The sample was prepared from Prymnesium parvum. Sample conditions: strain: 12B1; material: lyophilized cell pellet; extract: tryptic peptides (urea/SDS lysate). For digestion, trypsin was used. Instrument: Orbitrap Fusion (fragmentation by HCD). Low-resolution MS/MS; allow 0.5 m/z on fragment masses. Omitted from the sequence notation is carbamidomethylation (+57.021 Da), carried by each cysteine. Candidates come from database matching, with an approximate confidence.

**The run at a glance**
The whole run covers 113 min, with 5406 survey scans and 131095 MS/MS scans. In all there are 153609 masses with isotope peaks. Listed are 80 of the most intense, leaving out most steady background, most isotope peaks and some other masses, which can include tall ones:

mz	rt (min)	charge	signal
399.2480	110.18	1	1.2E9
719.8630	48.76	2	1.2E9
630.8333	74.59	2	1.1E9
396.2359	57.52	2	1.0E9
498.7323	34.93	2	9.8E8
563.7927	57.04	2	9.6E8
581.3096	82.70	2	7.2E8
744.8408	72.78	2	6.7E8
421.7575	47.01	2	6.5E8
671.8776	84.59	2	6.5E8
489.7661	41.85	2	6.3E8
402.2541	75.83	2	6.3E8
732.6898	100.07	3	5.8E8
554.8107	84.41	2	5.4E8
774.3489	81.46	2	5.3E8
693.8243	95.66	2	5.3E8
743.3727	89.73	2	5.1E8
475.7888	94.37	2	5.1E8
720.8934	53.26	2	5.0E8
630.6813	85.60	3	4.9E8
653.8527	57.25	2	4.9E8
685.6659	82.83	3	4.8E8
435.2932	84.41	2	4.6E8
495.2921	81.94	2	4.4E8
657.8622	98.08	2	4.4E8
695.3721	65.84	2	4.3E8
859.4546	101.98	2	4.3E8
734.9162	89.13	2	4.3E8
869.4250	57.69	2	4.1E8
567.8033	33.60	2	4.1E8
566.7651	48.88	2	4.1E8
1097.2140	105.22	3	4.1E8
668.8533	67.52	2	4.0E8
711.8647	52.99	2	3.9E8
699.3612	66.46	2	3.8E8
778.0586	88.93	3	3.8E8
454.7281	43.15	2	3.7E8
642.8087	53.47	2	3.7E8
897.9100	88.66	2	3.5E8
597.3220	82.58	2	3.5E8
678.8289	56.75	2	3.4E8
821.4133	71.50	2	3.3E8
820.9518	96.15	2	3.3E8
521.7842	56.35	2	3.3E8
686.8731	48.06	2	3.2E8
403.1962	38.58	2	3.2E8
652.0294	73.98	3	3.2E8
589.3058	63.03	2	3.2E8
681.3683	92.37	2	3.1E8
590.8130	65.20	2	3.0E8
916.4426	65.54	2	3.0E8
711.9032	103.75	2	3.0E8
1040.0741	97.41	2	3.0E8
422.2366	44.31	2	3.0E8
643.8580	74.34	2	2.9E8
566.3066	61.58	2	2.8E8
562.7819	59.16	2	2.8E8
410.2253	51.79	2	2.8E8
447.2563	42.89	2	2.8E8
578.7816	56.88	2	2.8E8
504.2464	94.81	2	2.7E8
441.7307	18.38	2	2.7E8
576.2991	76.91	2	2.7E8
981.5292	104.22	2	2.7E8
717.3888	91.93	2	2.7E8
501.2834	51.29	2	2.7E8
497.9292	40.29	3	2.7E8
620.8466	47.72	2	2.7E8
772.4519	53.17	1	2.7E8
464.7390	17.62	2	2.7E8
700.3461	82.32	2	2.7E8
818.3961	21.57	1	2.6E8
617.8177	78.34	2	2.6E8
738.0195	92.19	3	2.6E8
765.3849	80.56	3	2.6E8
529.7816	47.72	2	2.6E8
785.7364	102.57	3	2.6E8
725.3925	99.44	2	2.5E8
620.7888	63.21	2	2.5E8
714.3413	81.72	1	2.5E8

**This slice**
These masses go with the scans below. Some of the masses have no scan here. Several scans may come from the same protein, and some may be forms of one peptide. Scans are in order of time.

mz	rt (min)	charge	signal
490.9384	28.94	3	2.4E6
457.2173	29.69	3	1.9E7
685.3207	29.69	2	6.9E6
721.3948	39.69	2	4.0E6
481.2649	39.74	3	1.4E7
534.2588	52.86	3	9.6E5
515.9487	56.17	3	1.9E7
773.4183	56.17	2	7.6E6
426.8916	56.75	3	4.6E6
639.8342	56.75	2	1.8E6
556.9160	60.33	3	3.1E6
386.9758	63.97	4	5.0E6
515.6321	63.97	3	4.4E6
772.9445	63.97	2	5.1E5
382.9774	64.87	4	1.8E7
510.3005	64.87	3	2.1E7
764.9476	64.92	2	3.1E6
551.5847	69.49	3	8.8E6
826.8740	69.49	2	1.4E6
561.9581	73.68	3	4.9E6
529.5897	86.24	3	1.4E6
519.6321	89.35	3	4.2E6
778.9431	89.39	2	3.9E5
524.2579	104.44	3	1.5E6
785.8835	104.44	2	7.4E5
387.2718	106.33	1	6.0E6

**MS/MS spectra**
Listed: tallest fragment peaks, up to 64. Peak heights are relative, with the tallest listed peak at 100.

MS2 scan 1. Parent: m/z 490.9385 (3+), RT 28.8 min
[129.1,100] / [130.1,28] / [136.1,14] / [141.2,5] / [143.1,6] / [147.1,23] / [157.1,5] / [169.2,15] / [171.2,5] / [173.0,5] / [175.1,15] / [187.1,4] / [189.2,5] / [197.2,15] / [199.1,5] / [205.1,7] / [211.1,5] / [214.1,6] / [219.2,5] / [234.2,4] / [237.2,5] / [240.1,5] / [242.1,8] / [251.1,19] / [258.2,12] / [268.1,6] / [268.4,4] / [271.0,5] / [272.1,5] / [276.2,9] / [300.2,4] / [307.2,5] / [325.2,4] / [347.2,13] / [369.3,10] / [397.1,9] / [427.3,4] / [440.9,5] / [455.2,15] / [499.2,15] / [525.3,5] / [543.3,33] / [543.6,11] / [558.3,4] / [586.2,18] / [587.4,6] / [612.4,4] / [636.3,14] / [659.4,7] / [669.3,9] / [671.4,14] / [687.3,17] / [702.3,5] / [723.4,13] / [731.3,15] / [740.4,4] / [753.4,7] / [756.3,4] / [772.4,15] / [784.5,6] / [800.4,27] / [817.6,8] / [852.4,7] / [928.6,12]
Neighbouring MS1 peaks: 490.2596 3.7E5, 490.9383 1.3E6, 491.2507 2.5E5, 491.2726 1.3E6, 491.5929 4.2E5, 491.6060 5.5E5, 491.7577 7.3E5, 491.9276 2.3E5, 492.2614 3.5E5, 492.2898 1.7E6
Sequences that fit:
  RNPSMTLKPVAEK, probability 99%
Peak assignments: a1 or y1-18 at 129.1; b2^2 at 136.1; y1 at 147.1; y2-18 at 258.2; y2 at 276.2; y3 at 347.2; b4 at 455.2; y5-18 at 525.3; y5 at 543.3; a5 at 558.3; b5 at 586.2; b5 isotope at 587.4; b6-18 at 669.3; y6 at 671.4; b6 at 687.3; y7 at 784.5; b7 at 800.4; b8 at 928.6

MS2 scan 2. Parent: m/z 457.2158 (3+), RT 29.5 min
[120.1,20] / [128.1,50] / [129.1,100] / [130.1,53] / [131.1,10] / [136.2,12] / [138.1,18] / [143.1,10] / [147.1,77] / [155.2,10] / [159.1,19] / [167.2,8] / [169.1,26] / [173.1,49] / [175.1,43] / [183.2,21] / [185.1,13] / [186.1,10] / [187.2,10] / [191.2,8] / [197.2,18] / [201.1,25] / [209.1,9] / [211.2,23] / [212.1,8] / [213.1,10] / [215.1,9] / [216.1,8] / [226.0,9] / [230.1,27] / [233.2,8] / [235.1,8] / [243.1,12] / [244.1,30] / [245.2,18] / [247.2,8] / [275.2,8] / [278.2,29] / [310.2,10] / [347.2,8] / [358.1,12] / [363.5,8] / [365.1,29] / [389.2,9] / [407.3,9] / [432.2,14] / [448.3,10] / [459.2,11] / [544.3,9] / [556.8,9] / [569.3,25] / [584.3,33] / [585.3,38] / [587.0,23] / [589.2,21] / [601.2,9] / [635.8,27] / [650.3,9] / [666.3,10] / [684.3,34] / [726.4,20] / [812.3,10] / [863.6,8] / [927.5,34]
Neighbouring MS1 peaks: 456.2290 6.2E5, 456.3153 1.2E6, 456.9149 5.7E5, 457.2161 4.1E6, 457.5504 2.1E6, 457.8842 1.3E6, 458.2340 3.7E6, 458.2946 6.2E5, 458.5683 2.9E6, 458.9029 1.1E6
Sequences that fit:
  VTGGQDKDGFSMK, probability 99%
Peak assignments: immonium F at 120.1; y1-18 at 129.1; y1 at 147.1; a2 at 173.1; b2 at 201.1; a3 at 230.1; y2 at 278.2; y3-18 at 347.2; y3 at 365.1; y10^2 at 556.8; y5 at 569.3; y11^2 at 585.3; y12^2 at 635.8; y6-18 at 666.3; y6 at 684.3; y7 at 812.3; y8 at 927.5

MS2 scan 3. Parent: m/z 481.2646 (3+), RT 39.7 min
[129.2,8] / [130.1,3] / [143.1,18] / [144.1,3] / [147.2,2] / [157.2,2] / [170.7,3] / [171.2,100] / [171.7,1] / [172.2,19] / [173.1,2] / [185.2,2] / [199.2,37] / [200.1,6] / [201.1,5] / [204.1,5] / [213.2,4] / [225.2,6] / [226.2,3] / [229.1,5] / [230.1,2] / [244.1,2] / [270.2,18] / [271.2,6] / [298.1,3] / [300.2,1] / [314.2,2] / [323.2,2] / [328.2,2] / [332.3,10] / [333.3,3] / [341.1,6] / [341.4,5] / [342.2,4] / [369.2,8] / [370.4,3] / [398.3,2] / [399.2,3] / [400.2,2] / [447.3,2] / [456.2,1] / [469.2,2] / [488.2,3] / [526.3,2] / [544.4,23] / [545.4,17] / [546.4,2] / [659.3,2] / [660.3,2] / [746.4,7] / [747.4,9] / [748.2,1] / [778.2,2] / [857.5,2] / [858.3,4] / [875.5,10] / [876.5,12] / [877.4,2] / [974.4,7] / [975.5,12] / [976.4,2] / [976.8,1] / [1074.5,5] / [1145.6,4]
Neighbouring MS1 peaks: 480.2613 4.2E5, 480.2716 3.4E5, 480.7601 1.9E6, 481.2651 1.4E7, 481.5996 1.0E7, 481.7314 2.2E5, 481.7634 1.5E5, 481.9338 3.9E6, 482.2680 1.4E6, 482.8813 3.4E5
Sequences that fit:
  VVVAVVESDPDKGK, probability 99%
Peak assignments: y1-18 at 129.2; y1 at 147.2; a2 at 171.2; b2 at 199.2; y2 at 204.1; a3 at 270.2; b3 at 298.1; y3 at 332.3; b4 at 369.2; b4 isotope at 370.4; y4 at 447.3; y5-18 at 526.3; y5 at 544.4; y6 at 659.3; y7 at 746.4; y8 at 875.5; y9 at 974.4

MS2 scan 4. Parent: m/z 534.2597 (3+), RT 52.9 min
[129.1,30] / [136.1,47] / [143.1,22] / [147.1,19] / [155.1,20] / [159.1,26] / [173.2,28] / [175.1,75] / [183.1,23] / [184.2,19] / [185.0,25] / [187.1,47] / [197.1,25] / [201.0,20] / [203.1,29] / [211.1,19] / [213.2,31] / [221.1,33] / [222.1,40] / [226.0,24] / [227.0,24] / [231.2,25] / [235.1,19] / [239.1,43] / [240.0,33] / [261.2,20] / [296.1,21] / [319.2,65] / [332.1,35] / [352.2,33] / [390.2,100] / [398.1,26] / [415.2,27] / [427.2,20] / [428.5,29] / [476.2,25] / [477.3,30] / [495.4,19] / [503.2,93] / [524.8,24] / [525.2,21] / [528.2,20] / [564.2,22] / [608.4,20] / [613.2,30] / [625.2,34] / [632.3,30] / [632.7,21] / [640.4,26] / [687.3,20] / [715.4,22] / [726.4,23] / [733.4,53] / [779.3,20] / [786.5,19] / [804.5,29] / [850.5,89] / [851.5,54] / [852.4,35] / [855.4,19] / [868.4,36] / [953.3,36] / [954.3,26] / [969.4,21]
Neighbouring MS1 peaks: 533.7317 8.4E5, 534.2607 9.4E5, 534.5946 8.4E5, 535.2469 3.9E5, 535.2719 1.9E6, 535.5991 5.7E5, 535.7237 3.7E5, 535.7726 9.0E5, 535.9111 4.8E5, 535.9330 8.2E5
Sequences that fit:
  MEHINTAATELAGSR, probability 99%
Peak assignments: y1 at 175.1; b2 at 261.2; y3 at 319.2; y4 at 390.2; b3 at 398.1; b9-18^2 at 476.2; y5 at 503.2; parent-18^3 at 528.2; b5 at 625.2; y6 at 632.3; y7-18 at 715.4; b6 at 726.4; y7 at 733.4; y8 at 804.5; b8 at 868.4

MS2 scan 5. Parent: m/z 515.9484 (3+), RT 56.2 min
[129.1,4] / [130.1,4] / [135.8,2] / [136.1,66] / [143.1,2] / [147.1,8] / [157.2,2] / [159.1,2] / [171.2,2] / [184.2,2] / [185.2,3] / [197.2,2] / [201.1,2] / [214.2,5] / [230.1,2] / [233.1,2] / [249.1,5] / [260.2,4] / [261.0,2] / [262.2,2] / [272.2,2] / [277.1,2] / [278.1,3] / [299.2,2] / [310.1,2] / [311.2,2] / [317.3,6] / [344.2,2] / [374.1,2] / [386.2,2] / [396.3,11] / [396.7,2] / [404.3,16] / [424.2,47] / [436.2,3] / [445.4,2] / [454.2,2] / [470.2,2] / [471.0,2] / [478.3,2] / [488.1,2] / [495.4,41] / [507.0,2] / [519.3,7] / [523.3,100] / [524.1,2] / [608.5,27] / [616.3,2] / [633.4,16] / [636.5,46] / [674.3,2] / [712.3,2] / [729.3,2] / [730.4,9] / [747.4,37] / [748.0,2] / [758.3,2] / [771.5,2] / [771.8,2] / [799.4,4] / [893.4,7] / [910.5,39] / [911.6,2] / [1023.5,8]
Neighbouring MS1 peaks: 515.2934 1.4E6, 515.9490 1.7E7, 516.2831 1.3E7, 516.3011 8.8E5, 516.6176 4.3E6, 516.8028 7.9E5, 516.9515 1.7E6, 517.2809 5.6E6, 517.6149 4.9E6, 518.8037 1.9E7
Sequences that fit:
  RGPLVIYNNDSGIK, probability 99%
Peak assignments: y1-17 at 130.1; immonium Y at 136.1; y1 at 147.1; b2 at 214.2; y2 at 260.2; y3-18 at 299.2; b3 at 311.2; y7^2 at 374.1; y4-18 at 386.2; a4 at 396.3; y4 at 404.3; b4 at 424.2; a5 at 495.4; y5 at 519.3; b5 at 523.3; b5 isotope at 524.1; a6 at 608.5; y6-17 at 616.3; y6 at 633.4; b6 at 636.5; y7-17 at 730.4; y7 at 747.4; b7 at 799.4; y8-17 at 893.4; y8 at 910.5; y8 isotope at 911.6; y9 at 1023.5

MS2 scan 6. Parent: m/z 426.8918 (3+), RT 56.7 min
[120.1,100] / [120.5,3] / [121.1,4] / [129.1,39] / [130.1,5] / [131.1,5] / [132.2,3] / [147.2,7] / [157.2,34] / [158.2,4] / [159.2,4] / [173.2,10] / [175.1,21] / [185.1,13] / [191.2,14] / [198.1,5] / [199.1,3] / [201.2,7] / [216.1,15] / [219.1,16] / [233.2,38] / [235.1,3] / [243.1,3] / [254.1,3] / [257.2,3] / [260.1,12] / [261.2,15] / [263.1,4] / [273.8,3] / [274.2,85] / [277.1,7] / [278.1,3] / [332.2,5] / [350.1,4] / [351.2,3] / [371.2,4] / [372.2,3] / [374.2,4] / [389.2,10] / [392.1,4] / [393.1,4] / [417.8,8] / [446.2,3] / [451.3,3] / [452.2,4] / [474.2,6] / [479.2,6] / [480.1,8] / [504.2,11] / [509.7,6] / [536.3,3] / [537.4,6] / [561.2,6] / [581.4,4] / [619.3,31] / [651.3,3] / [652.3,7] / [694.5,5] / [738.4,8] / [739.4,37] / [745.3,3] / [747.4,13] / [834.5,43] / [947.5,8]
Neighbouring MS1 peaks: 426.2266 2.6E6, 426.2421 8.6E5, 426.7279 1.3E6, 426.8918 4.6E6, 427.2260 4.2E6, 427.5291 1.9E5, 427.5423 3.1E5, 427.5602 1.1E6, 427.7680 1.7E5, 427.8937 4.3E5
Sequences that fit:
  LFALSKDDDVR, probability 99%
Peak assignments: immonium F at 120.1; y1-18 at 157.2; y1 at 175.1; a2 at 233.2; y2-17 at 257.2; b2 at 261.2; y2 at 274.2; b3 at 332.2; y3-18 at 371.2; y6^2 at 374.2; y3 at 389.2; y7^2 at 417.8; y8^2 at 474.2; y4 at 504.2; y9^2 at 509.7; y5 at 619.3; y6 at 747.4; y7 at 834.5; y8 at 947.5

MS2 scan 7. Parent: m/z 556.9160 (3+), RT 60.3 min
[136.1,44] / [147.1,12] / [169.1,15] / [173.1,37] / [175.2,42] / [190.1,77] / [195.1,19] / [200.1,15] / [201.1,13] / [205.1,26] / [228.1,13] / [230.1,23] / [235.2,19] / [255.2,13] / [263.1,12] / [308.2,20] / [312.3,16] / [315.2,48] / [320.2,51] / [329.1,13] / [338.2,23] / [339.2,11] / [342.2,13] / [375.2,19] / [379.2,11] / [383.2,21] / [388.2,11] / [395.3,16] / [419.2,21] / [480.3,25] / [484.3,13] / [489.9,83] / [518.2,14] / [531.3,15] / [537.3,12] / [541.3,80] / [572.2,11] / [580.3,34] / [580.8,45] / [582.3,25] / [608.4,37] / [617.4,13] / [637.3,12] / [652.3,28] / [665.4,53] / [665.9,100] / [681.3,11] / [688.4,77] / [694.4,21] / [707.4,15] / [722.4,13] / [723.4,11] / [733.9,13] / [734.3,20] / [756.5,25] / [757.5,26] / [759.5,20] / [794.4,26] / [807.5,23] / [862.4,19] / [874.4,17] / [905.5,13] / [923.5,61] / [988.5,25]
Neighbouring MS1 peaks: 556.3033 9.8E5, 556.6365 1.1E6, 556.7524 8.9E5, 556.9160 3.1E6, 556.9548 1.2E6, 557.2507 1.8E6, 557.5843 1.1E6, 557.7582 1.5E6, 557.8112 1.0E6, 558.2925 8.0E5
Sequences that fit:
  M(ox)GDVYVNDAFGTAHR, probability 99%
Peak assignments: immonium Y at 136.1; y1 at 175.2; b2 at 205.1; y2 at 312.3; b3 at 320.2; y3 at 383.2; b4 at 419.2; y4 at 484.3; y5 at 541.3; b5 at 582.3; b6 at 681.3; y6 at 688.4; y7 at 759.5; y8 at 874.4; y9 at 988.5

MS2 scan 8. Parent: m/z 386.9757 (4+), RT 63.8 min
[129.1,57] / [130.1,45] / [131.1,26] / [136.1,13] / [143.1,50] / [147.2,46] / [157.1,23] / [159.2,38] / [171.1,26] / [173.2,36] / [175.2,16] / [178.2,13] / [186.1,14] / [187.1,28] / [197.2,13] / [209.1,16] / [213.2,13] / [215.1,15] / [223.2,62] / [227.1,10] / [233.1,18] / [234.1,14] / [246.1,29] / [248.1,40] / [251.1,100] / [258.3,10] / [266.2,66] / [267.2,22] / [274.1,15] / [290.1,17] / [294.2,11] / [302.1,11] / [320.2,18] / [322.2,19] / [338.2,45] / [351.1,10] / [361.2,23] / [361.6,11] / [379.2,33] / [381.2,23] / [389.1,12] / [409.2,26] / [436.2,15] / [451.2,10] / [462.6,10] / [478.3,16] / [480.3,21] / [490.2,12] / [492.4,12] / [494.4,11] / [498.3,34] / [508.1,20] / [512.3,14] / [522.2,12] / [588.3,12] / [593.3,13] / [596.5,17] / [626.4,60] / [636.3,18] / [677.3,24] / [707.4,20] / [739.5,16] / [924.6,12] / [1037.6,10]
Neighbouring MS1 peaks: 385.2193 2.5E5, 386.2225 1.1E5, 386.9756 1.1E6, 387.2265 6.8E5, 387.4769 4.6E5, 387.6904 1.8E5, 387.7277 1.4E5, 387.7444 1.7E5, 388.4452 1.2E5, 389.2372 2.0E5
Sequences that fit:
  VASLHLGQLGAHLTK, probability 99%
Peak assignments: y1-18 at 129.1; a2 at 143.1; y1 at 147.2; b2 at 171.1; y2 at 248.1; y3 at 361.2; b9-18^2 at 451.2; y4 at 498.3; b12^2 or a6 at 593.3; y6 at 626.4; y7 at 739.5; y9 at 924.6; y10 at 1037.6

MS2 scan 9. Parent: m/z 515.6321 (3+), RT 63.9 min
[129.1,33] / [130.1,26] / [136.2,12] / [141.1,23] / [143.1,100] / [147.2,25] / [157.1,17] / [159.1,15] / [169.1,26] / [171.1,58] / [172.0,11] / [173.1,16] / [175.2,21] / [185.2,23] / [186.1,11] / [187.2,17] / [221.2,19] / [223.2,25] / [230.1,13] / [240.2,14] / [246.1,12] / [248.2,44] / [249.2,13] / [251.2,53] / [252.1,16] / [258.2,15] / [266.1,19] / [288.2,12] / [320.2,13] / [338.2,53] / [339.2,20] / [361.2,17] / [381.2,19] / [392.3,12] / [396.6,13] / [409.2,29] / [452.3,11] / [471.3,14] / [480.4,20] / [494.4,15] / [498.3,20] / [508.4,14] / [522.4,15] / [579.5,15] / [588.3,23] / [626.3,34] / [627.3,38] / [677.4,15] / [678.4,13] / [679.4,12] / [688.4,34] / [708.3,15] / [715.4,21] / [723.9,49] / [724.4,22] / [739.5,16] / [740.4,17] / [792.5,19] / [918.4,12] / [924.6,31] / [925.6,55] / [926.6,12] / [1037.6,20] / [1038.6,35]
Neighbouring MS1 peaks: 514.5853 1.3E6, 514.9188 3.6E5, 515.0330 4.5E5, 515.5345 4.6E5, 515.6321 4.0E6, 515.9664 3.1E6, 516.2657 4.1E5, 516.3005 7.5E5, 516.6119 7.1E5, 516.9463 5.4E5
Same neutral mass as scan 8, in a different charge state and at about the same time. Recurring here: that scan's y1, y2, y3, y4, y6, y7, y9 and y10.
Sequences that fit:
  VASLHLGQLGAHLTK, probability 99%
Peak assignments: y1-18 at 129.1; a2 at 143.1; y1 at 147.2; b2 at 171.1; a3 or y2-18 at 230.1; b3-18 at 240.2; y2 at 248.2; b3 at 258.2; y3 at 361.2; y4 at 498.3; b5 at 508.4; y11^2 at 588.3; y6 at 626.3; y7 at 739.5; y9 at 924.6; y10 at 1037.6

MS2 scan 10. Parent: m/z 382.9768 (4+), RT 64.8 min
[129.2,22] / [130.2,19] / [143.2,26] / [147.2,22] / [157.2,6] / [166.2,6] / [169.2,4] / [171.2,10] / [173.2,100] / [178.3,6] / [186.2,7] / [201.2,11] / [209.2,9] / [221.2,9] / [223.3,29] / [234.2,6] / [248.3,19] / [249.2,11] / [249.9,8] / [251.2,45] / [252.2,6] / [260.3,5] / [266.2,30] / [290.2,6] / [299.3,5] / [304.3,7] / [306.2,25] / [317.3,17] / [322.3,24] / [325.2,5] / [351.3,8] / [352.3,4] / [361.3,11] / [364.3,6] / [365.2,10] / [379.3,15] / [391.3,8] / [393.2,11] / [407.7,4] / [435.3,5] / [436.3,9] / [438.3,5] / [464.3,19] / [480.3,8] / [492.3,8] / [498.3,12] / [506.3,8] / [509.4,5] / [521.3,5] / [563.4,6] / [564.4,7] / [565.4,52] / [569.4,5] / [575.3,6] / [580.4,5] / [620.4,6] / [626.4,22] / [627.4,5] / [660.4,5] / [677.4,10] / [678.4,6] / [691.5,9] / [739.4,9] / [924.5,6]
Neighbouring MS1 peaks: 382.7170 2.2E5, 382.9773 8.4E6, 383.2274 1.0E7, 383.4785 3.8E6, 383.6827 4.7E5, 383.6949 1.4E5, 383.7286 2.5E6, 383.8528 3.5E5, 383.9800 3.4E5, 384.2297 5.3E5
Sequences that fit:
  VAALHLGQLGAHLTK, probability 99%
Peak assignments: y1-18 at 129.2; a2 at 143.2; y1 at 147.2; b2 at 171.2; y2 at 248.3; y4^2 at 249.9; y3 at 361.3; a5 at 464.3; b5 at 492.3; y4 at 498.3; y5 at 569.4; y6 at 626.4; y6 isotope at 627.4; y7 at 739.4; y9 at 924.5

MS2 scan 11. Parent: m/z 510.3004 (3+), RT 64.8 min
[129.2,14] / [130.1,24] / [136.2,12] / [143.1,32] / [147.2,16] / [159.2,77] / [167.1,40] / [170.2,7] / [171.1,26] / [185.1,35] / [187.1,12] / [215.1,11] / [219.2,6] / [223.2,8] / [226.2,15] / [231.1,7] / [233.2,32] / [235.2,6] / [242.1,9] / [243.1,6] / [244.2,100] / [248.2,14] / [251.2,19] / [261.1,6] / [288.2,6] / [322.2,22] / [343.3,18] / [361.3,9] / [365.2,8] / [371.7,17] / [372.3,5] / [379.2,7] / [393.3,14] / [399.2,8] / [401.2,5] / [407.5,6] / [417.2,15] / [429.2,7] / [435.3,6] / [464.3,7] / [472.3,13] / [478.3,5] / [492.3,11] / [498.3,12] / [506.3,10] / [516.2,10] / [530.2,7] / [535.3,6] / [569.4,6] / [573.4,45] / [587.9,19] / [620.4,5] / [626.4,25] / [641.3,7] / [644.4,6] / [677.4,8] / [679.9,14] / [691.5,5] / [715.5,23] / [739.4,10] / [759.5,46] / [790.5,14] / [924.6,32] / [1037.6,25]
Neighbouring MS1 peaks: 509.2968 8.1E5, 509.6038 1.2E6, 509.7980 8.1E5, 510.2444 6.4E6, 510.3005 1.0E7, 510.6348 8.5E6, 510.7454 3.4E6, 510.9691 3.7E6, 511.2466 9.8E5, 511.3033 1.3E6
The same neutral mass as scan 10, at another charge and at about the same time. Recurring here: scan 10's y1, y2, y3, y4, y5, y6, y7 and y9.
Sequences that fit:
  VAALHLGQLGAHLTK, probability 99%
Peak assignments: y1-18 at 129.2; y1-17 at 130.1; a2 at 143.1; y1 at 147.2; b2 at 171.1; y2-17 at 231.1; b3 at 242.1; y2 at 248.2; y3-18 at 343.3; y3 at 361.3; a5 at 464.3; b5 at 492.3; y4 at 498.3; b11^2 at 516.2; y5 at 569.4; y11^2 at 587.9; y6 at 626.4; y13^2 at 679.9; y14^2 at 715.5; y7 at 739.4; b8 at 790.5; y9 at 924.6; y10 at 1037.6

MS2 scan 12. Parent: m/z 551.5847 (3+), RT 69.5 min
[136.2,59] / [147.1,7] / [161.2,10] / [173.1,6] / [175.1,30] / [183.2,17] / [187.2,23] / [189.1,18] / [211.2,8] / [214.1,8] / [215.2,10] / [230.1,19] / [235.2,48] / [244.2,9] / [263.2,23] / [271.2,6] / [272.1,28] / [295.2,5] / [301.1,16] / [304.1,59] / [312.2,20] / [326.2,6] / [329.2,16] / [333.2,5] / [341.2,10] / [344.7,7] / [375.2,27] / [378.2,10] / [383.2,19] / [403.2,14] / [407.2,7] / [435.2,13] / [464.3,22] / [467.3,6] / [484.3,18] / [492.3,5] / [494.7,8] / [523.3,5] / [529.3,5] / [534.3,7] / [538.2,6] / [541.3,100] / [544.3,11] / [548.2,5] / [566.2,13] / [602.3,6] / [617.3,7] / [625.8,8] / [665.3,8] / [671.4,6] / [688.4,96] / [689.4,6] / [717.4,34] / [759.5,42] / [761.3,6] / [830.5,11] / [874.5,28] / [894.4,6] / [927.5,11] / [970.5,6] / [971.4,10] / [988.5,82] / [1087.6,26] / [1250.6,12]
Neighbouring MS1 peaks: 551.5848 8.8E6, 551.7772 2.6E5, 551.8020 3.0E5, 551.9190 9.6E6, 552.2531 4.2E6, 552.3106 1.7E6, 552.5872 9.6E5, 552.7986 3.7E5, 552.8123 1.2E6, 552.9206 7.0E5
Against scan 7, the neutral mass is about 15.99 Da lighter. Shared peaks include that scan's y2, y3, y4, y5, y6, y7, y8 and y9. Shifted by that mass: scan 7's b2 to 189.1, b3 to 304.1, b4 to 403.2, b5 to 566.2, b6 to 665.3.
Sequences that fit:
  MGDVYVNDAFGTAHR, probability 99%
Peak assignments: immonium Y at 136.2; a2 at 161.2; y1 at 175.1; b2 at 189.1; y5^2 at 271.2; y2-17 at 295.2; b3 at 304.1; y2 at 312.2; b6^2 at 333.2; y6^2 at 344.7; a4 at 375.2; y3 at 383.2; b4 at 403.2; y4-17 at 467.3; y4 at 484.3; y9^2 at 494.7; y5-18 at 523.3; a5 at 538.2; y5 at 541.3; y10^2 at 544.3; b5 at 566.2; y11^2 at 625.8; b6 at 665.3; y6 at 688.4; y6 isotope at 689.4; y7 at 759.5; y8 at 874.5; b8 at 894.4; y9-18 at 970.5; y9-17 at 971.4; y9 at 988.5; y10 at 1087.6; y11 at 1250.6

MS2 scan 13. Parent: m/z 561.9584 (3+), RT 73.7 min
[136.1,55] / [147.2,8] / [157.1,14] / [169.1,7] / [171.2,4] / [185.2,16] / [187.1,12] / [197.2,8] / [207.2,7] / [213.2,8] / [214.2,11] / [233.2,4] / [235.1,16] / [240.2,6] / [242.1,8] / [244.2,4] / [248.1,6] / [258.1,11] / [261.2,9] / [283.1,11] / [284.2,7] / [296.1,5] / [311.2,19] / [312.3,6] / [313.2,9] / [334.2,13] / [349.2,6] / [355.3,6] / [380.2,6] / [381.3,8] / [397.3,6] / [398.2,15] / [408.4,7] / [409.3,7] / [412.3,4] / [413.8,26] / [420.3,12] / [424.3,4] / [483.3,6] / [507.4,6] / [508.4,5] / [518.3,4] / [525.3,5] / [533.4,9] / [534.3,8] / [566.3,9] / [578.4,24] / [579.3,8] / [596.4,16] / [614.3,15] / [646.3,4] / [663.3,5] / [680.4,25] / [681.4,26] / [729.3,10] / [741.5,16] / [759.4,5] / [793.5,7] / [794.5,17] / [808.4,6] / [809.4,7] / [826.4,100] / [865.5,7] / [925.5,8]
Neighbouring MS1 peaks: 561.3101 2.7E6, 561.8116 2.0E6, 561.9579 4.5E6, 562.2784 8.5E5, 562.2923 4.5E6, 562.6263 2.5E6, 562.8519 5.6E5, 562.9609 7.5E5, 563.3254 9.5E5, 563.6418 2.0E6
Sequences that fit:
  QLAIVAYVPDSEHNK, probability 99%
Peak assignments: immonium Y at 136.1; y1 at 147.2; b3^2 at 157.1; b2 at 242.1; y2-17 at 244.2; y2 at 261.2; b3 at 313.2; y3-17 at 381.3; y3 at 398.2; b4-18 at 408.4; y7^2 at 413.8; b5-18 at 507.4; b5 at 525.3; b6-18 at 578.4; b6 at 596.4; y5 at 614.3; y6 at 729.3; b7-18 at 741.5; b7 at 759.4; y7-18 at 808.4; y7 at 826.4; y8 at 925.5

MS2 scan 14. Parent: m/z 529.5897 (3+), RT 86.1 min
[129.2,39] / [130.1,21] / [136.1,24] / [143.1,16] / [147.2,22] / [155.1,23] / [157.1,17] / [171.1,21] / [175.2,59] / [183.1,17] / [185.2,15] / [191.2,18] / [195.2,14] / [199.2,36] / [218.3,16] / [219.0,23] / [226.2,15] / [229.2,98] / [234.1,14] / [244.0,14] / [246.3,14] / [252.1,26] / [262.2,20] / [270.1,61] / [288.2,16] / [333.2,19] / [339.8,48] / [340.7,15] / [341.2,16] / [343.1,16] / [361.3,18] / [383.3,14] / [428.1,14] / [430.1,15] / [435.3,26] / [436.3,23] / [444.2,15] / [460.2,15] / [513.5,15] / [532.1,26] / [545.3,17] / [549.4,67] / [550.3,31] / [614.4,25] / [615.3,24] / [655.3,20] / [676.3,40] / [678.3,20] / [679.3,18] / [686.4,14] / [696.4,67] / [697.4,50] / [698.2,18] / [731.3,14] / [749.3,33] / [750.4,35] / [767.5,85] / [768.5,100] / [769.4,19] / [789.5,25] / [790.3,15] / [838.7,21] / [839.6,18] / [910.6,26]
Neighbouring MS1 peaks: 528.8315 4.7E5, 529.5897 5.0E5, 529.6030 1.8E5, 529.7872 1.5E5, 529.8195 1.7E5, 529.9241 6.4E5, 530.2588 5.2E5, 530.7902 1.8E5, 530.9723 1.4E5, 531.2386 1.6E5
Sequences that fit:
  DKDTAM(ox)AAAFNFLR, probability 99%
Peak assignments: y1-18 at 157.1; y1 at 175.2; y3^2 at 218.3; y2 at 288.2; b6^2 at 339.8; b3-18 at 341.2; y3 at 435.3; b4 at 460.2; y4 at 549.4; y4 isotope at 550.3; b6 at 678.3; y5 at 696.4; b7-18 at 731.3; b7 at 749.3; y6-17 at 750.4; y6 at 767.5

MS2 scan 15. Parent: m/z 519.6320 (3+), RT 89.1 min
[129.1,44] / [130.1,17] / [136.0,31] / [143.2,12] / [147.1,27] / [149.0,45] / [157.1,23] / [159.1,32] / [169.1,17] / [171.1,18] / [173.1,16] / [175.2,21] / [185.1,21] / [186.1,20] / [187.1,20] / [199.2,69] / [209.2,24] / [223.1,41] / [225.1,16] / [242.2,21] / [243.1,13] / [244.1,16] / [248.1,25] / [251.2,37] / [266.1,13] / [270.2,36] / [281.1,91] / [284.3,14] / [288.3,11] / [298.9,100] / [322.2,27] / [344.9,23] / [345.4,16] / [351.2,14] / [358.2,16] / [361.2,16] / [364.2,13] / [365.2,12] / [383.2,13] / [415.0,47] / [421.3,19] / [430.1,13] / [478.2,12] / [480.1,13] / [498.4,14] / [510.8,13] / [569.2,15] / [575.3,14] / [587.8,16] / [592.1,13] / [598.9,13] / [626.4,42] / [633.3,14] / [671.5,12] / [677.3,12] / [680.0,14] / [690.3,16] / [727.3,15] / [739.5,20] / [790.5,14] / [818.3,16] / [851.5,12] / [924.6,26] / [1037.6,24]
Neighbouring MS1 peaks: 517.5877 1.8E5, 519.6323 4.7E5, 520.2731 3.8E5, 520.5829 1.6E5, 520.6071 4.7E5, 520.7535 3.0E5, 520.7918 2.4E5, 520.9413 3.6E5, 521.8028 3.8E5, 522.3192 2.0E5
Compared with scan 11, the neutral mass is about 27.99 Da heavier. Recurring here: that scan's y4, y5, y6, y7, y9, y10, y11^2 and y13^2. Shifted by that mass: scan 11's b2 to 199.2, b3 to 270.2.
Sequences that fit:
  (fo)-VAALHLGQLGAHLTK, probability 85%
  something else, probability 15%
Peak assignments: y1-18 at 129.1; y1 at 147.1; a2 at 171.1; b2 at 199.2; a3 at 242.2; y2 at 248.1; b3 at 270.2; y3 at 361.2; b4 at 383.2; y4 at 498.4; y5 at 569.2; y11^2 at 587.8; b12^2 at 598.9; y6 at 626.4; b6 at 633.3; y13^2 at 680.0; b7 at 690.3; y7 at 739.5; y9 at 924.6; y10 at 1037.6

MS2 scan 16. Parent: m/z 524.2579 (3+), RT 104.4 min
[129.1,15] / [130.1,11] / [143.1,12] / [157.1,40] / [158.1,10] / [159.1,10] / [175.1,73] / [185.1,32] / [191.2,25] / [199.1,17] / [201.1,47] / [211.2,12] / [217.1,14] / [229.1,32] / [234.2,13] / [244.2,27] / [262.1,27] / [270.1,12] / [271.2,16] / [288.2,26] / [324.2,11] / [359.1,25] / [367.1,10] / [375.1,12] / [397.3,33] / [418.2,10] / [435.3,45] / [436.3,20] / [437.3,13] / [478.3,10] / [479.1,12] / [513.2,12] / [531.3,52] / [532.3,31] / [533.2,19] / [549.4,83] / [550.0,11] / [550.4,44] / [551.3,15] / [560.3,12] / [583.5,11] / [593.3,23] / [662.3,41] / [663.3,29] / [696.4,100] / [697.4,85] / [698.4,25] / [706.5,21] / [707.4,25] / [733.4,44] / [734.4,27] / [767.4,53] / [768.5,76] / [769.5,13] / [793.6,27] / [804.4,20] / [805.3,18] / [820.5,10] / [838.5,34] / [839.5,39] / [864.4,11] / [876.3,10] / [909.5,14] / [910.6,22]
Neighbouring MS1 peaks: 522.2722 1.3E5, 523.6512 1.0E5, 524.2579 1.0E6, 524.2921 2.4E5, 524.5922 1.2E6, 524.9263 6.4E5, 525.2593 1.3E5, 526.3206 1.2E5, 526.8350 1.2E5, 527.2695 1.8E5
Compared with scan 14, the neutral mass is about 16.00 Da lighter. Shared peaks include that scan's y1, y2, y3, y4, y5 and y6. Shifted by that mass: scan 14's b6 to 662.3, b7 to 733.4.
Sequences that fit:
  DKDTAMAAAFNFLR, probability 99%
Peak assignments: y1-18 at 157.1; y1 at 175.1; b2 at 244.2; y2-17 at 271.2; y2 at 288.2; b3 at 359.1; b7^2 at 367.1; y3-17 at 418.2; y3 at 435.3; b5-18 at 513.2; b5 at 531.3; y4 at 549.4; b6 at 662.3; y5 at 696.4; b7 at 733.4; b7 isotope at 734.4; y6 at 767.4; b8 at 804.4; y7 at 838.5; y8 at 909.5

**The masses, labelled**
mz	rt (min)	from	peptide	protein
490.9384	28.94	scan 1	RNPSMTLKPVAEK	Multifunctional fusion protein (A0AB34JV15)
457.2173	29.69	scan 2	VTGGQDKDGFSMK	40S ribosomal protein S6 (A0AB34IP16)
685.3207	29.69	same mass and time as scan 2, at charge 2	VTGGQDKDGFSMK	40S ribosomal protein S6 (A0AB34IP16)
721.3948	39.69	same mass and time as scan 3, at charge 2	VVVAVVESDPDKGK	Elongation factor 1-gamma (A0AB34IKR5)
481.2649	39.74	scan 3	VVVAVVESDPDKGK	Elongation factor 1-gamma (A0AB34IKR5)
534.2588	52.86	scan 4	MEHINTAATELAGSR	Uncharacterized protein (A0AB34JT36)
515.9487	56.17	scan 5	RGPLVIYNNDSGIK	Large ribosomal subunit protein uL4 C-terminal domain-containing protein (A0AB34IED7)
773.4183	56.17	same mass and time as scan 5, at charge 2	RGPLVIYNNDSGIK	Large ribosomal subunit protein uL4 C-terminal domain-containing protein (A0AB34IED7)
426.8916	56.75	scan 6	LFALSKDDDVR	40S ribosomal protein S6 (A0AB34IP16)
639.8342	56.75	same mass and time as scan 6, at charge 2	LFALSKDDDVR	40S ribosomal protein S6 (A0AB34IP16)
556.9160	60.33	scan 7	M(ox)GDVYVNDAFGTAHR	Multifunctional fusion protein (A0AB34JV15)
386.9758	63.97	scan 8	VASLHLGQLGAHLTK	a variant or close relative of Multifunctional fusion protein (A0AB34JV15)
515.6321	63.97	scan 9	VASLHLGQLGAHLTK	a variant or close relative of Multifunctional fusion protein (A0AB34JV15)
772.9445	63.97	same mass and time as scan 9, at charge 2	VASLHLGQLGAHLTK	a variant or close relative of Multifunctional fusion protein (A0AB34JV15)
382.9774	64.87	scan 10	VAALHLGQLGAHLTK	Multifunctional fusion protein (A0AB34JV15)
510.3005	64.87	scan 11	VAALHLGQLGAHLTK	Multifunctional fusion protein (A0AB34JV15)
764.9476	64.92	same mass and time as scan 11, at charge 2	VAALHLGQLGAHLTK	Multifunctional fusion protein (A0AB34JV15)
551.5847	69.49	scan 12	MGDVYVNDAFGTAHR	Multifunctional fusion protein (A0AB34JV15)
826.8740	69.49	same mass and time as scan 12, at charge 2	MGDVYVNDAFGTAHR	Multifunctional fusion protein (A0AB34JV15)
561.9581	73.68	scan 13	QLAIVAYVPDSEHNK	Elongation factor 1-gamma (A0AB34IKR5)
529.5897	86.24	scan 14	DKDTAM(ox)AAAFNFLR	Elongation factor 1-gamma (A0AB34IKR5)
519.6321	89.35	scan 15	(fo)-VAALHLGQLGAHLTK	Multifunctional fusion protein (A0AB34JV15)
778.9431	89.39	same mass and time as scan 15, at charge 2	(fo)-VAALHLGQLGAHLTK	Multifunctional fusion protein (A0AB34JV15)
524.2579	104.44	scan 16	DKDTAMAAAFNFLR	Elongation factor 1-gamma (A0AB34IKR5)
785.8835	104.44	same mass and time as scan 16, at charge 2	DKDTAMAAAFNFLR	Elongation factor 1-gamma (A0AB34IKR5)
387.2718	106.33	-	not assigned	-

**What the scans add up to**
- Scans 1, 7, 8, 9, 10, 11, 12 and 15: 4 peptides of Multifunctional fusion protein (AB1Y20_019795, A0AB34JV15) or of its close relatives.
- Scans 2 and 6: 2 peptides of 40S ribosomal protein S6 (AB1Y20_010605, A0AB34IP16). These scans cover residues 52-64 and 146-156 of its 246 residues.
- Scans 3, 13, 14 and 16: 3 peptides of Elongation factor 1-gamma (AB1Y20_011907, A0AB34IKR5). These scans cover residues 354-368, 405-418 and 423-436 of its 465 residues.